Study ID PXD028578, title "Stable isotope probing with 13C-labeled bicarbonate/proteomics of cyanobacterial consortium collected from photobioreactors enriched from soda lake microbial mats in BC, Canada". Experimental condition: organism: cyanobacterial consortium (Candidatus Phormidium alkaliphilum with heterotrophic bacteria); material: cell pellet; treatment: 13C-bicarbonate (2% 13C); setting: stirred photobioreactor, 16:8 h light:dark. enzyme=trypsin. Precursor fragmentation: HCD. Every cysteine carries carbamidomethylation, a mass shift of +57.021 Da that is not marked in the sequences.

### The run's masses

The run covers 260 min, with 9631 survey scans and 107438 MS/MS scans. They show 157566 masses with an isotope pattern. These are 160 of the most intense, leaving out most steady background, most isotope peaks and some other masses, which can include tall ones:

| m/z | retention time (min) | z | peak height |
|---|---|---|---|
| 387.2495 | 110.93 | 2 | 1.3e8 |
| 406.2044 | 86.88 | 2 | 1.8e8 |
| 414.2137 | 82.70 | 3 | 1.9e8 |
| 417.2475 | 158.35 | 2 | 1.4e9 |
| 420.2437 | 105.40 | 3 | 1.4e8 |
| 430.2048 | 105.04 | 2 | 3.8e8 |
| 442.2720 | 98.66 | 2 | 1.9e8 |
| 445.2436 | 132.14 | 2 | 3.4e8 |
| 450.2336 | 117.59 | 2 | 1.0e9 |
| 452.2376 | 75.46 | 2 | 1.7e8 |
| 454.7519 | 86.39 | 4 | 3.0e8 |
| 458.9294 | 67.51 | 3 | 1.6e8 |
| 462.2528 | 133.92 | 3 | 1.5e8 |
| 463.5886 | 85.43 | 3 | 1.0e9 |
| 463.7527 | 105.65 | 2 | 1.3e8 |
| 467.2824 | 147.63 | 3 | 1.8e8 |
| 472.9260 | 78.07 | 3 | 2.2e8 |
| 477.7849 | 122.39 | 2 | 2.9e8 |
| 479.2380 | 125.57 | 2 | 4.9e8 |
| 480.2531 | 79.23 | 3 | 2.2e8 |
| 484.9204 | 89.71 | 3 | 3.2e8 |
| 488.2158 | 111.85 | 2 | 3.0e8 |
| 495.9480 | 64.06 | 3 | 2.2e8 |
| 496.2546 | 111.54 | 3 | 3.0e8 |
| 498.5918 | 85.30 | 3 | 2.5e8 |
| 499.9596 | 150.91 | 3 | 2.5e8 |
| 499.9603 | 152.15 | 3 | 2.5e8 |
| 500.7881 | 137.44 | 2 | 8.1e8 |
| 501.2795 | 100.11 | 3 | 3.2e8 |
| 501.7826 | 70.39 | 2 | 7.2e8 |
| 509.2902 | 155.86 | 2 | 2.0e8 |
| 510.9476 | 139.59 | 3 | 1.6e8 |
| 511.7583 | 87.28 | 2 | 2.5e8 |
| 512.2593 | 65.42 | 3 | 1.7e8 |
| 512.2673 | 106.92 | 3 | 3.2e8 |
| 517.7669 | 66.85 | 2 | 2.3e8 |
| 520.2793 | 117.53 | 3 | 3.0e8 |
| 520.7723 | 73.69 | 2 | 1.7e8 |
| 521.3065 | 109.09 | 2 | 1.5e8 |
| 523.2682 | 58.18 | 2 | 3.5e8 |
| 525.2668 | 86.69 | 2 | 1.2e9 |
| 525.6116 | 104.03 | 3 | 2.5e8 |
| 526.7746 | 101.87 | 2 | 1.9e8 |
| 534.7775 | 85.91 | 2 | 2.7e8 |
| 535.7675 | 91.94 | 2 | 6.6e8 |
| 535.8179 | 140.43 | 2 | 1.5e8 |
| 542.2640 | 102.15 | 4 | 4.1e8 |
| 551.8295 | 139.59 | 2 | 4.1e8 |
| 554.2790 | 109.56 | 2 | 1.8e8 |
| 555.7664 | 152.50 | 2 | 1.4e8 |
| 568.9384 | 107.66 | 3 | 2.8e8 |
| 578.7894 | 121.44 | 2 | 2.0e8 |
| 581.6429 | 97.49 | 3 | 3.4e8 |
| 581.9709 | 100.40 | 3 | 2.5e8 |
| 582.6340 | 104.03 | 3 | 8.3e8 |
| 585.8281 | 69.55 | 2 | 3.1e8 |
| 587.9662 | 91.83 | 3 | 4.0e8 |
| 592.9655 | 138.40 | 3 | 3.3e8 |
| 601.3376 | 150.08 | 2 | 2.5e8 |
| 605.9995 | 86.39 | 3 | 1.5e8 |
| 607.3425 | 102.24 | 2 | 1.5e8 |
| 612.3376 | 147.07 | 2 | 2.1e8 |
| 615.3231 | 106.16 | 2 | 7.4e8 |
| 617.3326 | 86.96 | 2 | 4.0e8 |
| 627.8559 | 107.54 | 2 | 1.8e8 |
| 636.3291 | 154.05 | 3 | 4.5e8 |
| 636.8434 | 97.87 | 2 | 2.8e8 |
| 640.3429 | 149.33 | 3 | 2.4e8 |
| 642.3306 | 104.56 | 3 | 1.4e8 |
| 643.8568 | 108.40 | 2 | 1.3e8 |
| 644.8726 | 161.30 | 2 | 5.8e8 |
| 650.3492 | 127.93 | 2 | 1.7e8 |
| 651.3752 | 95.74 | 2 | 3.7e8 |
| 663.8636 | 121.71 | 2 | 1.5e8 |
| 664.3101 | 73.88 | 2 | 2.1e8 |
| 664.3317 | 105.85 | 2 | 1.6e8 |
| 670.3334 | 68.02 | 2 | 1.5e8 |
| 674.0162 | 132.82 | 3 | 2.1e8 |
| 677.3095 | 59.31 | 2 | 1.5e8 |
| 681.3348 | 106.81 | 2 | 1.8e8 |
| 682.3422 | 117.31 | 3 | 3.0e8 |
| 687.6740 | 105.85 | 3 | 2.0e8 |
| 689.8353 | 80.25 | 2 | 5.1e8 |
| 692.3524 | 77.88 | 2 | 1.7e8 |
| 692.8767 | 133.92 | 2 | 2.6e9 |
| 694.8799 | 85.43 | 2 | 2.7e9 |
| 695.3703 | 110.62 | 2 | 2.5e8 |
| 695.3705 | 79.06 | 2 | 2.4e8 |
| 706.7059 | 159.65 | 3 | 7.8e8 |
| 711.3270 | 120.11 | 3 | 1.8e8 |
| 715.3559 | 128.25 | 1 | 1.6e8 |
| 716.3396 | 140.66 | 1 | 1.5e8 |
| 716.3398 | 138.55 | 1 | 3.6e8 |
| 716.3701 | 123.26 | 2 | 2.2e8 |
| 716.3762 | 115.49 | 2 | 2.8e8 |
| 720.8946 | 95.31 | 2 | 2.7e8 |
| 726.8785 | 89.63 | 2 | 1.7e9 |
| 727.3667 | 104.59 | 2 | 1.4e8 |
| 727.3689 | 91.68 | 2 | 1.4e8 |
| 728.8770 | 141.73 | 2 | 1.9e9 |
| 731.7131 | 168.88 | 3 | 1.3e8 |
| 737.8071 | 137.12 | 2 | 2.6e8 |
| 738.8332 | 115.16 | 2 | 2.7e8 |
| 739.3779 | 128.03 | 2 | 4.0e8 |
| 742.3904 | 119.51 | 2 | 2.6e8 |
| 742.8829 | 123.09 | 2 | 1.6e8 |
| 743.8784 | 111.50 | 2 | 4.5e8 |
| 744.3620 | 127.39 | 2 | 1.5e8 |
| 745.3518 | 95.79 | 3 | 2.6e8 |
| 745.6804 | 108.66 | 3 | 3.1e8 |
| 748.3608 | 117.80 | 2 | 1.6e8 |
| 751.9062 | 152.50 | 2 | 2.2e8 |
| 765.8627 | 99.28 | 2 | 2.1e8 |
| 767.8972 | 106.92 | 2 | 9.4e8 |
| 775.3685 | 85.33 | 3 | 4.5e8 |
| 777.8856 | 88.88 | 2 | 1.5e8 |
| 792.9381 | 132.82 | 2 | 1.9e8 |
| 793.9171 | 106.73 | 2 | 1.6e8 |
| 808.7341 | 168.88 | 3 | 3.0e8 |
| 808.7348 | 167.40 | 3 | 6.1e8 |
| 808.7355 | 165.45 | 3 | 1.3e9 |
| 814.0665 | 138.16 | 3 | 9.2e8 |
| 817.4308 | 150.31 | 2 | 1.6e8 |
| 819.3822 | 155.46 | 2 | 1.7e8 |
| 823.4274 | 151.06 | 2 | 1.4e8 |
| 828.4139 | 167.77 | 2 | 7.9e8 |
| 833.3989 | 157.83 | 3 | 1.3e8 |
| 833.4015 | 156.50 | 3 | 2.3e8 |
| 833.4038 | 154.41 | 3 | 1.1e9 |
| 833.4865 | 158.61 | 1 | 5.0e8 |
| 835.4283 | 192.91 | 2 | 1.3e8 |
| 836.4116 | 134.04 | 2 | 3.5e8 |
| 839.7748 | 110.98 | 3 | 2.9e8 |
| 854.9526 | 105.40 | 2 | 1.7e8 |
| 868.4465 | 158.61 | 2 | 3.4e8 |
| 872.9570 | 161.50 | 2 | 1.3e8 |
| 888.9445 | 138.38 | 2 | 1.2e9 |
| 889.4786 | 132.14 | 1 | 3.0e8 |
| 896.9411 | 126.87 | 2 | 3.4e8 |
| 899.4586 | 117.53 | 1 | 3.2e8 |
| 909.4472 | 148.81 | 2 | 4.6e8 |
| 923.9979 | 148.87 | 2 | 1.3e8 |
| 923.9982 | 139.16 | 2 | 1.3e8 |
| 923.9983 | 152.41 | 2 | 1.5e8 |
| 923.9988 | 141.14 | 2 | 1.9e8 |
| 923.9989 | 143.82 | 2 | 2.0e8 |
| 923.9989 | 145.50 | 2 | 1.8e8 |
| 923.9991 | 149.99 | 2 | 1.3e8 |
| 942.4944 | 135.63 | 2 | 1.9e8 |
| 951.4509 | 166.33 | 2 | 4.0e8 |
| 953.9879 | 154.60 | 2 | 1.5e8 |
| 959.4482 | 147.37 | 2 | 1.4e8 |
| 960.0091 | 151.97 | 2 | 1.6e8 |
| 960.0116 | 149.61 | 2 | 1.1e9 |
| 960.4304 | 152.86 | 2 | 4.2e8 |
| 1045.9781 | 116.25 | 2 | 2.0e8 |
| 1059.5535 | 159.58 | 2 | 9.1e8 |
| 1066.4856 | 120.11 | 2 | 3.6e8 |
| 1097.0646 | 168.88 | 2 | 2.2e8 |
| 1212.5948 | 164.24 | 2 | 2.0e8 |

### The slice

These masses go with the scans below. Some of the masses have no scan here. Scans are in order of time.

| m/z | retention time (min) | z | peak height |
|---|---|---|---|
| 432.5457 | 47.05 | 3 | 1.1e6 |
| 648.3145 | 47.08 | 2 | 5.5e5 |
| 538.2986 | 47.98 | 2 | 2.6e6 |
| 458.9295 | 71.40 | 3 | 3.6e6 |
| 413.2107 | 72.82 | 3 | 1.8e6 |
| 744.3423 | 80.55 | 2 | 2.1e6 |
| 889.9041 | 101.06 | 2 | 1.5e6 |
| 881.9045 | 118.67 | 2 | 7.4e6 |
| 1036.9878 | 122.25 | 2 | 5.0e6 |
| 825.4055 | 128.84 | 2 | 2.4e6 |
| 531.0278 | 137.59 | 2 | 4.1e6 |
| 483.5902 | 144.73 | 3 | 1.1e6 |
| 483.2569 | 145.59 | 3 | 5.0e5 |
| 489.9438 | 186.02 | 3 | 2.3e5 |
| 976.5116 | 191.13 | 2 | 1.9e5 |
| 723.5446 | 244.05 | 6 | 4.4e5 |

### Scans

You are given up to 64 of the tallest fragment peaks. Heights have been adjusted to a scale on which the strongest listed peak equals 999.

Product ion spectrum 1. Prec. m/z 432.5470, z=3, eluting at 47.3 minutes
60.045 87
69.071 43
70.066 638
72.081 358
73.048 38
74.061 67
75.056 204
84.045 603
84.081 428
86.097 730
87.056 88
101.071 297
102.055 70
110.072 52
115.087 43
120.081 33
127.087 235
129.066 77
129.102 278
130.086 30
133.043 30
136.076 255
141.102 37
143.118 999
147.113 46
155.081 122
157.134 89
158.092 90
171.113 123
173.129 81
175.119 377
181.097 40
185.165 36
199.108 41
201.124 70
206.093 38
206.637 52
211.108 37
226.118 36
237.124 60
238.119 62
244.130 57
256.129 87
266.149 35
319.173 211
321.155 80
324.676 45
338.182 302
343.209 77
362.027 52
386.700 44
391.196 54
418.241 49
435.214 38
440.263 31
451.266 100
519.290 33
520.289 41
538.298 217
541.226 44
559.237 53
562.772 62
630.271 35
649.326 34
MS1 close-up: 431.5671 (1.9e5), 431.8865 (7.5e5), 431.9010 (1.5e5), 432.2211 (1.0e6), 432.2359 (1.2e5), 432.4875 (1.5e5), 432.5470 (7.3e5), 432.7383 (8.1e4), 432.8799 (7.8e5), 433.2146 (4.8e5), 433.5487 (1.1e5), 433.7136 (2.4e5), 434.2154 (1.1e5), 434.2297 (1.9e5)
Proposed peptide: KDEEGAQSLYR
Match confidence: 0.99
Fragment assignments: y(1) +R (175.119); y(2) +Y (338.182); y(3) +L (451.266); y(4) +S (538.298); b(2) +KD (244.130); b(5) +EEG (559.237); b(6) +A (630.271); y(1)-NH3 (158.092); y(2)-NH3 (321.155); y(4)-H2O (520.289); y(5)-NH3 (649.326); y(5)-H2O^2 (324.676); b(2)-H2O (226.118); b(5)-H2O (541.226); S immonium (60.045); E-H2O immonium (84.045); K-NH3 immonium (84.081); L/I immonium (86.097); Q immonium (101.071); E immonium (102.055); Y immonium (136.076)

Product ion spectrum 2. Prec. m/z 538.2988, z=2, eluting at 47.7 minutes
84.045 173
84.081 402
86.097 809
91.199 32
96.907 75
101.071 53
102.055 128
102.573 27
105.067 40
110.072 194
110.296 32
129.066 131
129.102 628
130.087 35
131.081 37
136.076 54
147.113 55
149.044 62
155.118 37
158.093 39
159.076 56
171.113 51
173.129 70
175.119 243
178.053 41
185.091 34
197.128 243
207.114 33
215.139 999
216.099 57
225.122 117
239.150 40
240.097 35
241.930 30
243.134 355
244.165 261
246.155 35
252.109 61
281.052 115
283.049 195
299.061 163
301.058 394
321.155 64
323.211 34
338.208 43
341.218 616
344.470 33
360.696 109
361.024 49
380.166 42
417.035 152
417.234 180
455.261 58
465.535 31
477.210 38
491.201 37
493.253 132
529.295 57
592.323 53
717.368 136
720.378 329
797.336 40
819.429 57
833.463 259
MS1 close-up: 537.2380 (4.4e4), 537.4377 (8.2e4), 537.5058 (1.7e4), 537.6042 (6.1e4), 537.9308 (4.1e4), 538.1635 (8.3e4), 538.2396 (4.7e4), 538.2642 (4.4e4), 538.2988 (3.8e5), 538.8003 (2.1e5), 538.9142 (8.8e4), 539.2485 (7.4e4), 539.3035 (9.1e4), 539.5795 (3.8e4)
Proposed peptide: EILGAHNPPK
Match confidence: 0.99
Fragment assignments: y(1) +K (147.113); y(2) +P (244.165); y(3) +P (341.218); y(4) +N (455.261); y(5) +H (592.323); y(7) +GA (720.378); y(7)^2 (360.696); y(8) +L (833.463); y(8)^2 (417.234); b(2) +EI (243.134); y(1)-H2O (129.102); y(1)-NH3 (130.087); b(2)-H2O (225.122); b(3)-H2O (338.208); b(7)-H2O (717.368); a(1) (102.055); a(2) (215.139); precursor-H2O^2 (529.295); internal GA-CO (101.071); internal GA (129.066); internal LG (171.113); internal HN (252.109); internal GAHN (380.166); E-H2O immonium (84.045); K-NH3 immonium (84.081); L/I immonium (86.097); H immonium (110.072)

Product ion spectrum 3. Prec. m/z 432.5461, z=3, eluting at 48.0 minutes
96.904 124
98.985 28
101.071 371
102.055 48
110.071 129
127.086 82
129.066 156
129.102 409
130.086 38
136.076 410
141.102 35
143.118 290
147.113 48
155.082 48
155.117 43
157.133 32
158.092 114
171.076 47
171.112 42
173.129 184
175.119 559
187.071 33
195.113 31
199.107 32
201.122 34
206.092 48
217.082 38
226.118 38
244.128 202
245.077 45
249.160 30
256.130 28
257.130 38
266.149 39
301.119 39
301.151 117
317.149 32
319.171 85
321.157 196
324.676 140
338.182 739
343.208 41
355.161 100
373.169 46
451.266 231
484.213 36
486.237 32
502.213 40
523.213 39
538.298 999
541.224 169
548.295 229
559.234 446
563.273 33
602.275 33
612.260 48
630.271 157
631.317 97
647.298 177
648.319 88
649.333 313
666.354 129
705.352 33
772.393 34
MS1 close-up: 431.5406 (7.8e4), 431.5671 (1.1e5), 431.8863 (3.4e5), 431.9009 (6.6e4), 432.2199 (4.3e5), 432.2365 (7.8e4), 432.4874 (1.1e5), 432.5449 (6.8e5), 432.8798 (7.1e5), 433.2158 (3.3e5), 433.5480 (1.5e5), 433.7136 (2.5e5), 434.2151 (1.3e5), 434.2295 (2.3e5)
The same precursor as scan 1. Shared peaks include scan 1's b(2), b(5), b(6), y(1), y(2), y(3) and y(4).
Proposed peptide: KDEEGAQSLYR
Match confidence: 0.99
Fragment assignments: y(1) +R (175.119); y(2) +Y (338.182); y(3) +L (451.266); y(4) +S (538.298); y(5) +Q (666.354); b(2) +KD (244.128); b(3) +E (373.169); b(4) +E (502.213); b(5) +G (559.234); b(6) +A (630.271); y(1)-NH3 (158.092); y(2)-NH3 (321.157); y(5)-NH3 (649.333); y(5)-H2O^2 (324.676); b(2)-H2O (226.118); b(3)-H2O (355.161); b(5)-H2O (541.224); b(6)-H2O (612.260); a(6) (602.275); internal GA (129.066); internal SL-CO (173.129); internal EG (187.071); internal SL (201.122); internal DE-CO (217.082); internal DE (245.077); Q immonium (101.071); E immonium (102.055); Y immonium (136.076)

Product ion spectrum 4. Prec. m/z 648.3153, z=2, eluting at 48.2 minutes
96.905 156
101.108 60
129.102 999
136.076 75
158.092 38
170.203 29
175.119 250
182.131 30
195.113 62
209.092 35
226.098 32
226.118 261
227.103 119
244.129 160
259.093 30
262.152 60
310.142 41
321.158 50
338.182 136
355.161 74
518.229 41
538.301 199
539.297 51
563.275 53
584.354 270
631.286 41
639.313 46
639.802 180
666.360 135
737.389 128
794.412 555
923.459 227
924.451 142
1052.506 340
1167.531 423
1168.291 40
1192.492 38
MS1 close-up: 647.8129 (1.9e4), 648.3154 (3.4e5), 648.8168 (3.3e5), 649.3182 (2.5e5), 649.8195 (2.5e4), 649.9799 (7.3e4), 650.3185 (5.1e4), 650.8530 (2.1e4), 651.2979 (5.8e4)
Same neutral mass as scan 3, at another charge and at about the same time. Recurring here: that scan's b(2), y(1), y(2), y(4) and y(5).
Proposed peptide: KDEEGAQSLYR
Match confidence: 0.99
Fragment assignments: y(1) +R (175.119); y(2) +Y (338.182); y(4) +SL (538.301); y(5) +Q (666.360); y(6) +A (737.389); y(7) +G (794.412); y(8) +E (923.459); y(9) +E (1052.506); y(10) +D (1167.531); b(2) +KD (244.129); y(1)-NH3 (158.092); y(2)-NH3 (321.158); b(2)-H2O (226.118); b(2)-NH3 (227.103); b(3)-H2O (355.161); a(1) (101.108); precursor-H2O^2 (639.313); precursor-NH3^2 (639.802); internal EE (259.093); Y immonium (136.076)

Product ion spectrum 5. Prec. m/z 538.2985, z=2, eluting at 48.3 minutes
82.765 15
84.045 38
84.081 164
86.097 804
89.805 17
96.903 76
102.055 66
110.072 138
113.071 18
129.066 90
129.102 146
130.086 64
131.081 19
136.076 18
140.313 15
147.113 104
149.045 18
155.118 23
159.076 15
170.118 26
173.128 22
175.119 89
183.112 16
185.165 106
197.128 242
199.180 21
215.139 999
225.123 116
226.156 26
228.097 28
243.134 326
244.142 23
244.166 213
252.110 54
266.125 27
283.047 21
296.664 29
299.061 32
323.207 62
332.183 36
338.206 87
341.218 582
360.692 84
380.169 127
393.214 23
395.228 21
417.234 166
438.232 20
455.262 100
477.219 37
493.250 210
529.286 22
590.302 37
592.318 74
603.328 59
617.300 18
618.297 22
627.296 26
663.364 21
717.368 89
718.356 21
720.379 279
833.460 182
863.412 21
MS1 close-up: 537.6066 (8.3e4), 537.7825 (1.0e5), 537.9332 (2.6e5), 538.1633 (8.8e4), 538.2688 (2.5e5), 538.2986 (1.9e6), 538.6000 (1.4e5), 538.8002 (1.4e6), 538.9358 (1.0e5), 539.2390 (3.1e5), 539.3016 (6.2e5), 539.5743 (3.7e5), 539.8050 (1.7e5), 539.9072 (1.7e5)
Same precursor as scan 2. Recurring here: scan 2's y(2), y(3), y(4), y(5), y(7), y(7)^2, y(8) and y(8)^2.
Proposed peptide: EILGAHNPPK
Match confidence: 0.99
Fragment assignments: y(1) +K (147.113); y(2) +P (244.166); y(3) +P (341.218); y(4) +N (455.262); y(5) +H (592.318); y(5)^2 (296.664); y(6) +A (663.364); y(6)^2 (332.183); y(7) +G (720.379); y(7)^2 (360.692); y(8) +L (833.460); y(8)^2 (417.234); b(2) +EI (243.134); y(1)-H2O (129.102); y(1)-NH3 (130.086); y(2)-H2O (226.156); y(3)-H2O (323.207); y(4)-NH3 (438.232); b(2)-H2O (225.123); b(3)-H2O (338.206); b(4)-H2O (395.228); b(6)-H2O (603.328); b(7)-H2O (717.368); b(7)-NH3 (718.356); a(1) (102.055); a(2) (215.139); internal GA (129.066); internal HN (252.110); internal GAH (266.125); internal GAHN (380.169); E-H2O immonium (84.045); K-NH3 immonium (84.081); L/I immonium (86.097); H immonium (110.072)

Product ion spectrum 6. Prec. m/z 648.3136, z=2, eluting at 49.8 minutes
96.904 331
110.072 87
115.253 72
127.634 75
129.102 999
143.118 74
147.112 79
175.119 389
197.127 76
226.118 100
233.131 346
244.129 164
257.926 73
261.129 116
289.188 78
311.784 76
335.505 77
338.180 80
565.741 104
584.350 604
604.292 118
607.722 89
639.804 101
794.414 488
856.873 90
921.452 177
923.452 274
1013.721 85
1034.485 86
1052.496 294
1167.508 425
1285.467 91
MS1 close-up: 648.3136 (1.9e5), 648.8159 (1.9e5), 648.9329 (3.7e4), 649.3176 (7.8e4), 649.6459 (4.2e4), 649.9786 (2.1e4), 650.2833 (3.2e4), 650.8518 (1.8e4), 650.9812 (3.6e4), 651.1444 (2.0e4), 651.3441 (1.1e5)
The same precursor as scan 4, but 2 min later. The peaks in common include that scan's b(2), y(1), y(2), y(7), y(8), y(9) and y(10).
Proposed peptide: KDEEGAQSLYR
Match confidence: 0.99
Fragment assignments: y(1) +R (175.119); y(2) +Y (338.180); y(7) (794.414); y(8) +E (923.452); y(9) +E (1052.496); y(10) +D (1167.508); b(2) +KD (244.129); y(9)-H2O (1034.485); b(2)-H2O (226.118); precursor-NH3^2 (639.804)

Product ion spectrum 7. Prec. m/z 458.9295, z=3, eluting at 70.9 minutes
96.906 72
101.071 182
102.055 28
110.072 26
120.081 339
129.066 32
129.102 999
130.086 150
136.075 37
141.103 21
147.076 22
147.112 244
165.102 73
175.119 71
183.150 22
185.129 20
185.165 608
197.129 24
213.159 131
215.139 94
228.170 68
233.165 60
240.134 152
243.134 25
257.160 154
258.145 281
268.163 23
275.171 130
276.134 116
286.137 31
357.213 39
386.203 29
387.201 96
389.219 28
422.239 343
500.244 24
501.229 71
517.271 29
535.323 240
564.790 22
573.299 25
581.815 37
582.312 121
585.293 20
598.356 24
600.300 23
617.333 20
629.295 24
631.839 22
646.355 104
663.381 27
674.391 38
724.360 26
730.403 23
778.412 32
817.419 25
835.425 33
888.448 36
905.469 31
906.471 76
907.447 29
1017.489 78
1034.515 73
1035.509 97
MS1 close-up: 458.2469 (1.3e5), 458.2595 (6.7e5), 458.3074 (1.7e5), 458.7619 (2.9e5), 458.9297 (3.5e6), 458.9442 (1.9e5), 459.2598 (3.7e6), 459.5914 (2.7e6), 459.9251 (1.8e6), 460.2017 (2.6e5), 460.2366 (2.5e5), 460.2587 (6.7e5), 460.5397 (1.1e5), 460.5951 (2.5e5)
Proposed peptide: IVKQAGDQLFQK
Match confidence: 0.95
Alternative assignments: IVKEAGNQLFQK 0.05
Another sequence also explains some of the peaks.
Fragment assignments (best match): y(1) +K (147.112); y(2) +Q (275.171); y(3) +F (422.239); y(4) +L (535.323); y(4)^2 (268.163); y(5) +Q (663.381); y(6) +D (778.412); y(7) +G (835.425); y(8) +A (906.471); y(9) +Q (1034.515); y(10)^2 +K (581.815); b(2) +IV (213.159); y(1)-H2O (129.102); y(1)-NH3 (130.086); y(2)-H2O (257.160); y(2)-NH3 (258.145); y(5)-NH3 (646.355); y(7)-H2O (817.419); y(8)-H2O (888.448); y(9)-NH3 (1017.489); y(10)-NH3^2 (573.299); a(2) (185.165); internal AG (129.066); internal VK (228.170); internal FQ (276.134); internal QLF (389.219); Q immonium (101.071); F immonium (120.081)

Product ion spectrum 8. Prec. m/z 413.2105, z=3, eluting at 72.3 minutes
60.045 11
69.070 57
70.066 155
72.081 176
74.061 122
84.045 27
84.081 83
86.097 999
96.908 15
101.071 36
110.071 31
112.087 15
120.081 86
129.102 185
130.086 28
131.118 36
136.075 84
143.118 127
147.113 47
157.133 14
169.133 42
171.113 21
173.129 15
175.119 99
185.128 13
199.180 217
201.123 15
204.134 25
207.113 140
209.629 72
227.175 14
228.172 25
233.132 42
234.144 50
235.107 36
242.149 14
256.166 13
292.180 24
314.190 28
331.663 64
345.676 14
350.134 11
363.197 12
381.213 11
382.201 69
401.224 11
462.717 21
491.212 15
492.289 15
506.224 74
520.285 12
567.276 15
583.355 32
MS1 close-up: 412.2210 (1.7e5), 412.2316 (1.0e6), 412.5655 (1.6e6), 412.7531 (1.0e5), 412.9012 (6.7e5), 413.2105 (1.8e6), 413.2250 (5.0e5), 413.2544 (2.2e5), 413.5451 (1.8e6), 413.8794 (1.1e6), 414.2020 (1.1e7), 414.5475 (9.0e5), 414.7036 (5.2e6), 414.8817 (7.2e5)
Proposed peptide: IISFDEDSRR
Match confidence: 0.99
Fragment assignments: y(1) +R (175.119); y(3)^2 +SR (209.629); y(5)^2 +ED (331.663); y(8)^2 +SFD (506.224); b(2) +II (227.175); y(2)-NH3 (314.190); y(3)-NH3 (401.224); a(2) (199.180); internal IS-CO (173.129); internal IS (201.123); internal SF-CO (207.113); internal SF (235.107); internal SFD (350.134); S immonium (60.045); E-H2O immonium (84.045); L/I immonium (86.097); R-NH3 immonium (112.087); F immonium (120.081)

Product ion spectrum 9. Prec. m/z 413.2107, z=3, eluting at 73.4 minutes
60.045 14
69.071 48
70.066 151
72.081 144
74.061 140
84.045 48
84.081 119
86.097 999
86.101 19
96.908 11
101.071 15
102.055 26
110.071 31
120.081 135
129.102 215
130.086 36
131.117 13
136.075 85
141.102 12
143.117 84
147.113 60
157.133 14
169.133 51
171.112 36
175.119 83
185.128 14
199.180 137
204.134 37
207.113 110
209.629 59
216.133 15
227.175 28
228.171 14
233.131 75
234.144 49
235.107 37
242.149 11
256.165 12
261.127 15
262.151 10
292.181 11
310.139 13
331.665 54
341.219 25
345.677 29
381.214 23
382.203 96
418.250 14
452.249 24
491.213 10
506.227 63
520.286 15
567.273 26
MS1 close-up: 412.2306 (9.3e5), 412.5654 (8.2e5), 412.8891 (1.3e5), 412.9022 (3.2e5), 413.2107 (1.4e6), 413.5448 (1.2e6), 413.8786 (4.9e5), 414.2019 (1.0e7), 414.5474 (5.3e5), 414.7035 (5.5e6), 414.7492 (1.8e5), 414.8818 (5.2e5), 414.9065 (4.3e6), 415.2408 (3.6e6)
The same precursor as scan 8. The peaks in common include that scan's b(2), y(1), y(3)^2, y(5)^2 and y(8)^2.
Proposed peptide: IISFDEDSRR
Match confidence: 0.85
Alternative assignments: other 0.15
Fragment assignments: y(1) +R (175.119); y(3) +SR (418.250); y(3)^2 (209.629); y(5)^2 +ED (331.665); y(8)^2 +SFD (506.227); b(2) +II (227.175); a(2) (199.180); internal SF-CO (207.113); internal SF (235.107); S immonium (60.045); E-H2O immonium (84.045); L/I immonium (86.097); E immonium (102.055); F immonium (120.081)

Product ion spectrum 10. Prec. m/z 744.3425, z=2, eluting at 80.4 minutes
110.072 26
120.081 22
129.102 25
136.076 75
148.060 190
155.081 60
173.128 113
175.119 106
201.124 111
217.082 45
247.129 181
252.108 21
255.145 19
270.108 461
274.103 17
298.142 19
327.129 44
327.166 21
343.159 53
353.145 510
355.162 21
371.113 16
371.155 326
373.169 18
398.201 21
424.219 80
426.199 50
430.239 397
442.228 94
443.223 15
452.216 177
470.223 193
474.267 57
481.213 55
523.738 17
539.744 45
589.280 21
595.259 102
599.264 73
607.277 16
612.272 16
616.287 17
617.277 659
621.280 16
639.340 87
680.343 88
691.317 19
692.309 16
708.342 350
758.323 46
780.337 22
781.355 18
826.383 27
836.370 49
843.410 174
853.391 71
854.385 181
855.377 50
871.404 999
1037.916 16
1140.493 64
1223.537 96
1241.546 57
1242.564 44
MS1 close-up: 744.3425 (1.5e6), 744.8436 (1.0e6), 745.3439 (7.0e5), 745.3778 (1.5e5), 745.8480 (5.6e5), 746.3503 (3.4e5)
Proposed peptide: GAQSHNLYPGDTVE
Match confidence: 0.99
Fragment assignments: y(1) +E (148.060); y(2) +V (247.129); y(6) (617.277); y(7) +Y (780.337); y(11)^2 (616.287); b(5) (481.213); b(6) +N (595.259); b(7) +L (708.342); b(8) +Y (871.404); b(11) +PGD (1140.493); b(12) +T (1241.546); b(12)^2 (621.280); y(6)-H2O (599.264); y(11)-H2O^2 (607.277); b(4)-NH3 (327.129); b(7)-NH3 (691.317); b(8)-H2O (853.391); b(8)-NH3 (854.385); b(12)-H2O (1223.537); b(12)-H2O^2 (612.272); a(7) (680.343); a(8) (843.410); internal PG (155.081); internal TV-CO (173.128); internal TV (201.124); internal DT (217.082); internal HN (252.108); internal PGD (270.108); internal GDT (274.103); internal PGDT (371.155); internal GDTV (373.169); internal PGDTV (470.223); H immonium (110.072); Y immonium (136.076)

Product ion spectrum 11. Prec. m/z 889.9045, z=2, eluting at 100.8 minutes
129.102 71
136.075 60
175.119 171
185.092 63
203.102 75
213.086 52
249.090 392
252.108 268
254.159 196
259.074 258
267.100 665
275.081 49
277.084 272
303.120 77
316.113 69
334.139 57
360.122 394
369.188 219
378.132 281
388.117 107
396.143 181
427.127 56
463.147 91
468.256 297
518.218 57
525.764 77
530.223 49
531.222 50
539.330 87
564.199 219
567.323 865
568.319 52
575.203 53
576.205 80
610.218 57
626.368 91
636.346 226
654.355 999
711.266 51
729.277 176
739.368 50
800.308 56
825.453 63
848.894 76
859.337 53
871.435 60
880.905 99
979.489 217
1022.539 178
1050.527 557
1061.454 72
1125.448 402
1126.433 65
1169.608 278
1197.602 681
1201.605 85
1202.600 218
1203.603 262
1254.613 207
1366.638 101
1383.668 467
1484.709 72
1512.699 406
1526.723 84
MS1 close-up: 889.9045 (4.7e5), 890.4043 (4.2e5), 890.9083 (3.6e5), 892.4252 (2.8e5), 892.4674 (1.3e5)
Proposed peptide: RPDVVSPGGNAFGEEM(ox)T
Match confidence: 0.99
Fragment assignments: y(2) +M(ox)T (267.100); y(3) +E (396.143); y(6) +FGE (729.277); y(7) +A (800.308); y(11) (1125.448); b(2) +RP (254.159); b(3) +D (369.188); b(4) +V (468.256); b(5) +V (567.323); b(6) +S (654.355); b(10) (979.489); b(11) +A (1050.527); b(11)^2 (525.764); b(12) +F (1197.602); b(13) +G (1254.613); b(14) +E (1383.668); b(15) +E (1512.699); y(2)-CH4SO (203.102); y(2)-H2O (249.090); y(3)-H2O (378.132); y(5)-H2O (564.199); y(6)-H2O (711.266); y(11)-CH4SO (1061.454); b(6)-H2O (636.346); b(14)-NH3 (1366.638); a(5) (539.330); a(11) (1022.539); a(12) (1169.608); a(15) (1484.709); precursor-H2O^2 (880.905); internal SP (185.092); internal PD (213.086); internal EM(ox)-H2O (259.074); internal EM(ox) (277.084); internal GEE (316.113); internal FGE (334.139); internal GEEM(ox) (463.147)

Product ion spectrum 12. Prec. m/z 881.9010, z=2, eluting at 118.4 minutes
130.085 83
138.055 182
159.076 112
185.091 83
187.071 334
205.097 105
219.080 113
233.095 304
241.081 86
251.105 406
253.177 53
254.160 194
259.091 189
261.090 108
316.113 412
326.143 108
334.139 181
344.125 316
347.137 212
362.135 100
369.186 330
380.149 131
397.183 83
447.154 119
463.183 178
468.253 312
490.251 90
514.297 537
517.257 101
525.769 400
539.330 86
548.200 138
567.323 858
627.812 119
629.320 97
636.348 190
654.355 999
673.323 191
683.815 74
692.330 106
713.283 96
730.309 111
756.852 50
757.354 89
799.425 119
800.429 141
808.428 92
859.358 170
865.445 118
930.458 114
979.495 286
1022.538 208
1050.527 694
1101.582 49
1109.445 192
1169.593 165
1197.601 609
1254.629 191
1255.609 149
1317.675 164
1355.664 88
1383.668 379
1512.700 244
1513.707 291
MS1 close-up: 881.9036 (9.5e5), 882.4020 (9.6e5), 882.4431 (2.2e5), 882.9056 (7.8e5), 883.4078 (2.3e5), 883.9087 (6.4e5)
Compared with scan 11, this peptide measures about 16.01 Da lighter. Recurring here: that scan's b(6), b(10), b(11), b(11)^2, b(12), b(13), b(14) and b(15). Shifted by that mass: that scan's y(6) to 713.283, y(11) to 1109.445.
Proposed peptide: RPDVVSPGGNAFGEEMT
Match confidence: 0.90
Fragment assignments: y(2) +MT (251.105); y(3) +E (380.149); y(6) +FGE (713.283); y(11) (1109.445); b(2) +RP (254.160); b(3) +D (369.186); b(4) +V (468.253); b(5) +V (567.323); b(6) +S (654.355); b(8) +PG (808.428); b(9) +G (865.445); b(10) +N (979.495); b(10)^2 (490.251); b(11) +A (1050.527); b(11)^2 (525.769); b(12) +F (1197.601); b(13) +G (1254.629); b(13)^2 (627.812); b(14) +E (1383.668); b(14)^2 (692.330); b(15) +E (1512.700); b(15)^2 (756.852); y(2)-H2O (233.095); y(3)-H2O (362.135); y(5)-H2O (548.200); b(6)-H2O (636.348); b(11)-NH3^2 (517.257); b(14)-NH3^2 (683.815); a(5) (539.330); a(11) (1022.538); a(14) (1355.664); internal GE-CO (159.076); internal SP (185.091); internal GE (187.071); internal FG (205.097); internal EE-H2O (241.081); internal EE (259.091); internal EM (261.090); internal GEE (316.113); internal PGGN (326.143); internal FGE (334.139); internal PGGNA (397.183); internal GEEM (447.154); internal FGEE (463.183); b(15)^2 13C (757.354); b(15) 13C (1513.707)

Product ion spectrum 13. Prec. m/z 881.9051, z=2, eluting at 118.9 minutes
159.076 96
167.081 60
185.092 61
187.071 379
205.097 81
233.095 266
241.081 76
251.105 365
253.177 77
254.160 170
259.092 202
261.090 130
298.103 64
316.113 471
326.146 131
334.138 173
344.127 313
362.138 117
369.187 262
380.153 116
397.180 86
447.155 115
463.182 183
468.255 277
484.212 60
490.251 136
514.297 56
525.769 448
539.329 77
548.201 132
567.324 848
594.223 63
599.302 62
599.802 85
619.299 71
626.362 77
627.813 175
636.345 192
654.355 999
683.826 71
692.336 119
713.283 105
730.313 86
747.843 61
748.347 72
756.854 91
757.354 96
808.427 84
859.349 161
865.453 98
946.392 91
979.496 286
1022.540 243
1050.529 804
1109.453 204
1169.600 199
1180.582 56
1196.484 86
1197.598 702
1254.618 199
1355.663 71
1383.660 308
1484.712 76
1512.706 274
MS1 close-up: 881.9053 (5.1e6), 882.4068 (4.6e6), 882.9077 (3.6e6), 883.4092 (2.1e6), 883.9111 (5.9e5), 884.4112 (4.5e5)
The same precursor as scan 12. Recurring here: that scan's b(13)^2, b(14), b(14)^2, b(15), b(15)^2, y(2), y(6) and y(11).
Proposed peptide: RPDVVSPGGNAFGEEMT
Match confidence: 0.99
Fragment assignments: y(2) +MT (251.105); y(6) (713.283); y(11) (1109.453); y(12) +S (1196.484); b(2) +RP (254.160); b(3) +D (369.187); b(4) +V (468.255); b(5) +V (567.324); b(6) +S (654.355); b(8) +PG (808.427); b(9) +G (865.453); b(10) +N (979.496); b(10)^2 (490.251); b(11) +A (1050.529); b(11)^2 (525.769); b(12) +F (1197.598); b(12)^2 (599.302); b(13) +G (1254.618); b(13)^2 (627.813); b(14) +E (1383.660); b(14)^2 (692.336); b(15) +E (1512.706); b(15)^2 (756.854); y(2)-H2O (233.095); y(3)-H2O (362.138); y(5)-H2O (548.201); b(6)-H2O (636.345); b(12)-NH3 (1180.582); b(13)-NH3^2 (619.299); b(14)-NH3^2 (683.826); b(15)-H2O^2 (747.843); b(15)-NH3^2 (748.347); a(5) (539.329); a(6) (626.362); a(11) (1022.540); a(12) (1169.600); a(14) (1355.663); a(15) (1484.712); internal GE-CO (159.076); internal SP-H2O (167.081); internal SP (185.092); internal GE (187.071); internal FG (205.097); internal EE-H2O (241.081); internal EE (259.092); internal EM (261.090); internal GEE-H2O (298.103); internal GEE (316.113); internal PGGN (326.146); internal FGE (334.138); internal PGGNA (397.180); internal GEEM (447.155); internal FGEE (463.182); b(12)^2 13C (599.802); b(15)^2 13C (757.354)

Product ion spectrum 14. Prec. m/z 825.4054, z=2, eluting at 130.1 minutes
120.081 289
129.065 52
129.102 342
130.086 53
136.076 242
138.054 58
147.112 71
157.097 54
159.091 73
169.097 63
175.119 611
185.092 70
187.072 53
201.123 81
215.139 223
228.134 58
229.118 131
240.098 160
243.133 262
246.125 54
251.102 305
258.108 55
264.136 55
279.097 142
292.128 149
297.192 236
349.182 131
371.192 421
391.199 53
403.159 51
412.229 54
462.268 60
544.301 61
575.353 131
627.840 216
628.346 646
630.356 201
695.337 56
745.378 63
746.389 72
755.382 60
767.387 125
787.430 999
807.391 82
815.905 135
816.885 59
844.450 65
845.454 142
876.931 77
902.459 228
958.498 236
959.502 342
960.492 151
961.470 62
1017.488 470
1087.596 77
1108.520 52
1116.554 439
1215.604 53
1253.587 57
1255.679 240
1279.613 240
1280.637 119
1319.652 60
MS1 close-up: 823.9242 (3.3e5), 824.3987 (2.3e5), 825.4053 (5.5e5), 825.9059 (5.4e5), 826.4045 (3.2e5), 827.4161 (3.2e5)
Proposed peptide: IEQYVDDPDLLSSR
Match confidence: 0.99
Fragment assignments: y(1) +R (175.119); y(3) +SS (349.182); y(4) +L (462.268); y(5) +L (575.353); y(7) +PD (787.430); y(8) +D (902.459); y(9) +D (1017.488); y(10) +V (1116.554); y(11) +Y (1279.613); b(2) +IE (243.133); b(3) +Q (371.192); y(12)-H2O^2 (695.337); a(2) (215.139); precursor-NH3^2 (816.885); internal LS (201.123); internal DL (229.118); internal EQ-H2O (240.098); internal EQ (258.108); internal QY-CO (264.136); internal QY (292.128); internal QYV (391.199); Y immonium (136.076)

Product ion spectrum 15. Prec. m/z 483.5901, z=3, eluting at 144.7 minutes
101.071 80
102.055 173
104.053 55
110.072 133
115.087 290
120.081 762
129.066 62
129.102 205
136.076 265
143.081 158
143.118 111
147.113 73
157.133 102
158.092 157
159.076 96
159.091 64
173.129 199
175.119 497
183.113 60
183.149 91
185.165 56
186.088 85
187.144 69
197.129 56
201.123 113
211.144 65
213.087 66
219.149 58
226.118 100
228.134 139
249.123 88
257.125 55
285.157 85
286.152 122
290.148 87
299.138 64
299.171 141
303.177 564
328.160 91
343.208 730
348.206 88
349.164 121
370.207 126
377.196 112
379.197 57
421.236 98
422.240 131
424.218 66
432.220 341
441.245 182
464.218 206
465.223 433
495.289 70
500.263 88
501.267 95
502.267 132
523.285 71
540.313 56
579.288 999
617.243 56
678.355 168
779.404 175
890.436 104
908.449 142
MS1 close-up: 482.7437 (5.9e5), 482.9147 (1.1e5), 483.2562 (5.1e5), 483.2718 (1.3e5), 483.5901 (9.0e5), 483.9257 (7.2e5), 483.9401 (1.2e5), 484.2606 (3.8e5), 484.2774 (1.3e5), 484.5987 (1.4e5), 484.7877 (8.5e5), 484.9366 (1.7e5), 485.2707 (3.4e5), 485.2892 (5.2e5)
Proposed peptide: AALNAVETVFEQR at M+1
Match confidence: 0.99
Fragment assignments: y(1) +R (175.119); y(2) +Q (303.177); y(3) +E (432.220); y(4) +F (579.288); y(4)^2 (290.148); y(5) +V (678.355); y(6) +T (779.404); y(7) +E (908.449); b(2) +AA (143.081); b(4) +LN (370.207); b(5) +A (441.245); b(6) +V (540.313); y(1)-NH3 (158.092); y(2)-NH3 (286.152); y(7)-H2O (890.436); b(5)-NH3 (424.218); b(6)-NH3 (523.285); a(2) (115.087); internal TV-CO (173.129); internal TV-H2O (183.113); internal NA (186.088); internal TV (201.123); internal LN (228.134); internal NAV (285.157); internal ALN (299.171); Q immonium (101.071); E immonium (102.055); F immonium (120.081)

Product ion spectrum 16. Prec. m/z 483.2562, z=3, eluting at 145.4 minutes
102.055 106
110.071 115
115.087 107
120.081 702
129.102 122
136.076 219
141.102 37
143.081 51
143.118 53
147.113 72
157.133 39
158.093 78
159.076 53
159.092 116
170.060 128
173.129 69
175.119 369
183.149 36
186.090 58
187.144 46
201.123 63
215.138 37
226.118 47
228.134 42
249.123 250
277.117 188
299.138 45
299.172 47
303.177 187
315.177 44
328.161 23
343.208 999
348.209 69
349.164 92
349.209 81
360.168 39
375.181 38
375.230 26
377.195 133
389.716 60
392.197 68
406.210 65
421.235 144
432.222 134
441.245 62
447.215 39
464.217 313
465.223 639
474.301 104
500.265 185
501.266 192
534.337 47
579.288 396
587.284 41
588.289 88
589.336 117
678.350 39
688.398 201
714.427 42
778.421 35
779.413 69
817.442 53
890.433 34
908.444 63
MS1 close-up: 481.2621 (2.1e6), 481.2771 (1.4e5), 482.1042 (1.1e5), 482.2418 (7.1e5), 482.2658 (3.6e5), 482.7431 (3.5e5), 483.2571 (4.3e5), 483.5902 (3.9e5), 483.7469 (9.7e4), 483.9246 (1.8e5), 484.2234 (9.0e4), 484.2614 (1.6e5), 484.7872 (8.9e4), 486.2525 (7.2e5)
Proposed peptide: AALNAVETVFEQR
Match confidence: 0.99
Fragment assignments: y(1) +R (175.119); y(2) +Q (303.177); y(3) +E (432.222); y(4) +F (579.288); y(5) +V (678.350); y(7) +ET (908.444); b(2) +AA (143.081); b(5) +LNA (441.245); y(1)-NH3 (158.093); y(7)-H2O (890.433); y(10)-NH3^2 (588.289); a(2) (115.087); internal ALN (299.172); E immonium (102.055); F immonium (120.081)

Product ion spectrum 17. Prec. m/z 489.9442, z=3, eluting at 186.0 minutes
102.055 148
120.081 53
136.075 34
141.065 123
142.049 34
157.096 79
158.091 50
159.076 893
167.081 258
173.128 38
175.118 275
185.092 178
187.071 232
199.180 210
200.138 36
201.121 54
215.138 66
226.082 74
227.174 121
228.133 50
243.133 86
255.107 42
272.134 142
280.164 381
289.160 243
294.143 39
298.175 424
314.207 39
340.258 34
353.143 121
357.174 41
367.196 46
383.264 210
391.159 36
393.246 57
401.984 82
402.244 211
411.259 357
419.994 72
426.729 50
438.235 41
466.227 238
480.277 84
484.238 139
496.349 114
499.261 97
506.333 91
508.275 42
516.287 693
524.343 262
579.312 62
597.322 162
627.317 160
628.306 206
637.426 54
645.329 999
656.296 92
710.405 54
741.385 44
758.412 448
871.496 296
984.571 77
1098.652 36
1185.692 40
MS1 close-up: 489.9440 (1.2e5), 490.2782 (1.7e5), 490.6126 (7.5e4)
Proposed peptide: no peptide assigned

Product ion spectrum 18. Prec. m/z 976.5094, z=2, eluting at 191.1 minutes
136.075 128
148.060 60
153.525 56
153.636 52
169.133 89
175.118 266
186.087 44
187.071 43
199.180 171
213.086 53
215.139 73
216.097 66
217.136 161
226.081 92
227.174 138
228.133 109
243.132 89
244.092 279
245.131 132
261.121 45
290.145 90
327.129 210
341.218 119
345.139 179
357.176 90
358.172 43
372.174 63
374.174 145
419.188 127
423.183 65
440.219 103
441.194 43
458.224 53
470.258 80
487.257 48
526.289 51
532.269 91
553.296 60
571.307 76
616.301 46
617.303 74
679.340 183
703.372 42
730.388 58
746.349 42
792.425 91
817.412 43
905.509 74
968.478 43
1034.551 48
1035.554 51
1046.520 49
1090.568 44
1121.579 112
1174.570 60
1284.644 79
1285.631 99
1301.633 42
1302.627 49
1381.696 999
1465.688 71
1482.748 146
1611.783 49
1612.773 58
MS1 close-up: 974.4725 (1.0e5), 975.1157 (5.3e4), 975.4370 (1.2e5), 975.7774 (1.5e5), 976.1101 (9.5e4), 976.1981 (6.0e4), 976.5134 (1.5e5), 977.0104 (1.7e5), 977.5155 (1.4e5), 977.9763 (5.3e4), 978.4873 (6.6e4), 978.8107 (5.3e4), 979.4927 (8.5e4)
Proposed peptide: LLNETPYSEIIFIEDR
Match confidence: 0.90
Fragment assignments: y(1) +R (175.118); y(2) +D (290.145); y(3) +E (419.188); y(4) +I (532.269); y(5) +F (679.340); y(6) +I (792.425); y(7) +I (905.509); y(8) +E (1034.551); y(9) +S (1121.579); y(10) +Y (1284.644); y(11) +P (1381.696); y(12) +T (1482.748); y(13) +E (1611.783); b(2) +LL (227.174); b(3) +N (341.218); b(4) +E (470.258); b(5) +T (571.307); b(5)-H2O (553.296); a(2) (199.180); internal EI-CO (215.139); internal NE-CO (216.097); internal NE-H2O (226.081); internal LN (228.133); internal EI (243.132); internal NE (244.092); internal PY (261.121); internal NET-H2O (327.129); internal NET (345.139); internal LNE (357.176); internal LNET (458.224); Y immonium (136.075); y(8) 13C (1035.554); y(13) 13C (1612.773)

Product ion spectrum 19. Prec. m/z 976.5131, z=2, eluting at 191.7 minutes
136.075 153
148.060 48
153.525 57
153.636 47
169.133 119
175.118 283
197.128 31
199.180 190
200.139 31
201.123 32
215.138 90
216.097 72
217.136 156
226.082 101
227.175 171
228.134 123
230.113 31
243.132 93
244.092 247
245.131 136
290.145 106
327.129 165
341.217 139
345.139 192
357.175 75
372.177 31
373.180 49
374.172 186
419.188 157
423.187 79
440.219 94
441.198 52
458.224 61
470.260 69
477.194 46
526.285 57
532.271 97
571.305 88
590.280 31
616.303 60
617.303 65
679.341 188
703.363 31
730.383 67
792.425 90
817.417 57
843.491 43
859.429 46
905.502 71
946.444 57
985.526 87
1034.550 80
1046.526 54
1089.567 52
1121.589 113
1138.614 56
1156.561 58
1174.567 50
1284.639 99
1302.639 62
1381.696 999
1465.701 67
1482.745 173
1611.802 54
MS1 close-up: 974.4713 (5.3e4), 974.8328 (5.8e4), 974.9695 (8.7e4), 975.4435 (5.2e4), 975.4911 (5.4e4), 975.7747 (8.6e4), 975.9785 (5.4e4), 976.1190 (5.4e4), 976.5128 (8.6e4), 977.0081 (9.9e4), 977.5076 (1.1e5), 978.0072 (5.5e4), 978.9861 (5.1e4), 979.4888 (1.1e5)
Same precursor as scan 18. The peaks in common include scan 18's y(5), y(6), y(7), y(8), y(9), y(10), y(11) and y(12).
Proposed peptide: LLNETPYSEIIFIEDR
Match confidence: 0.90
Fragment assignments: y(1) +R (175.118); y(2) +D (290.145); y(3) +E (419.188); y(4) +I (532.271); y(5) +F (679.341); y(6) +I (792.425); y(7) +I (905.502); y(8) +E (1034.550); y(9) +S (1121.589); y(10) +Y (1284.639); y(11) +P (1381.696); y(12) +T (1482.745); b(2) +LL (227.175); b(3) +N (341.217); b(4) +E (470.260); b(5) +T (571.305); a(2) (199.180); internal LN-CO (200.139); internal EI-CO (215.138); internal NE-CO (216.097); internal NE-H2O (226.082); internal LN (228.134); internal EI (243.132); internal NE (244.092); internal NET-H2O (327.129); internal NET (345.139); internal LNE (357.175); internal LNET (458.224); internal PYSE (477.194); internal PYSEI (590.280); internal PYSEII (703.363); Y immonium (136.075)

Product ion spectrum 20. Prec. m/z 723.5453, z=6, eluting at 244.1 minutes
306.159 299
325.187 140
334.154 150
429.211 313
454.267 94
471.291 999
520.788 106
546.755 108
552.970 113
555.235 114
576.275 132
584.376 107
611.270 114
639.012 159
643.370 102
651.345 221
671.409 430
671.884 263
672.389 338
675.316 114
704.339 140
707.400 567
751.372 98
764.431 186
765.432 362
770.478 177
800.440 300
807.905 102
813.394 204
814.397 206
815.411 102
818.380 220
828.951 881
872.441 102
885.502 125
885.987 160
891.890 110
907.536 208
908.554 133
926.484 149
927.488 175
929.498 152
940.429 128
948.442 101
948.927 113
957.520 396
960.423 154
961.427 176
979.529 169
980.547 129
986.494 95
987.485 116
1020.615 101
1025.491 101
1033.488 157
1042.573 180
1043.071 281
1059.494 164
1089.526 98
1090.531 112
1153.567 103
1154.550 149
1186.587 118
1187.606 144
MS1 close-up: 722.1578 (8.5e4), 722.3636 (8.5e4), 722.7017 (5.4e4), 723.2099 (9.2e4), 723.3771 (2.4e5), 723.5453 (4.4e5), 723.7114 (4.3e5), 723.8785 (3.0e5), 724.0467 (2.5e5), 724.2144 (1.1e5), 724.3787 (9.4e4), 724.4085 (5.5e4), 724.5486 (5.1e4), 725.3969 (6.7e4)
Proposed peptide: LEWFQNVESMMNHHLAGLLGLGSLGWAGHQIHVSLPINK at M+2
Match confidence: 0.99
Fragment assignments: y(4) (471.291); y(5) +L (584.376); y(6) +S (671.409); y(7) +V (770.478); y(8) +H (907.536); y(8)^2 (454.267); y(9) +I (1020.615); y(11)^2 +HQ (643.370); y(12)^2 +G (671.884); y(13)^2 +A (707.400); y(14)^2 +W (800.440); y(15)^2 +G (828.951); y(15)^3 (552.970); y(16)^2 +L (885.502); y(18)^2 +GS (957.520); y(20)^2 +GL (1042.573); y(28)^3 (980.547); b(3) +LEW (429.211); b(4) +F (576.275); b(5) +Q (704.339); b(6) +N (818.380); b(15)^2 (948.927); b(20)^2 (1154.550); internal WF-CO (306.159); internal PIN (325.187); internal WF (334.154); y(12)^2 13C (672.389); y(20)^2 13C (1043.071)

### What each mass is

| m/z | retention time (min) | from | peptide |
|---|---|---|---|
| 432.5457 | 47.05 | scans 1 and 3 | KDEEGAQSLYR |
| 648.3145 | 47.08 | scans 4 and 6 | KDEEGAQSLYR |
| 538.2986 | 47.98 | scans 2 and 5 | EILGAHNPPK |
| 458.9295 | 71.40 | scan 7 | IVKQAGDQLFQK |
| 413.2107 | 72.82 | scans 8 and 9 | IISFDEDSRR |
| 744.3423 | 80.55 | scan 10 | GAQSHNLYPGDTVE |
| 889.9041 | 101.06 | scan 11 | RPDVVSPGGNAFGEEM(ox)T |
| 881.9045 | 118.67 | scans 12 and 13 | RPDVVSPGGNAFGEEMT |
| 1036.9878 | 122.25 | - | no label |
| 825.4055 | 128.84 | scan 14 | IEQYVDDPDLLSSR |
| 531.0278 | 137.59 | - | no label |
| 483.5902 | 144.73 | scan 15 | AALNAVETVFEQR at M+1 |
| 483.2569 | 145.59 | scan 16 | AALNAVETVFEQR |
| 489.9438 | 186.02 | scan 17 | no label |
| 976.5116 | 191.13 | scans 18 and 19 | LLNETPYSEIIFIEDR |
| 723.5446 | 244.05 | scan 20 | LEWFQNVESMMNHHLAGLLGLGSLGWAGHQIHVSLPINK at M+2 |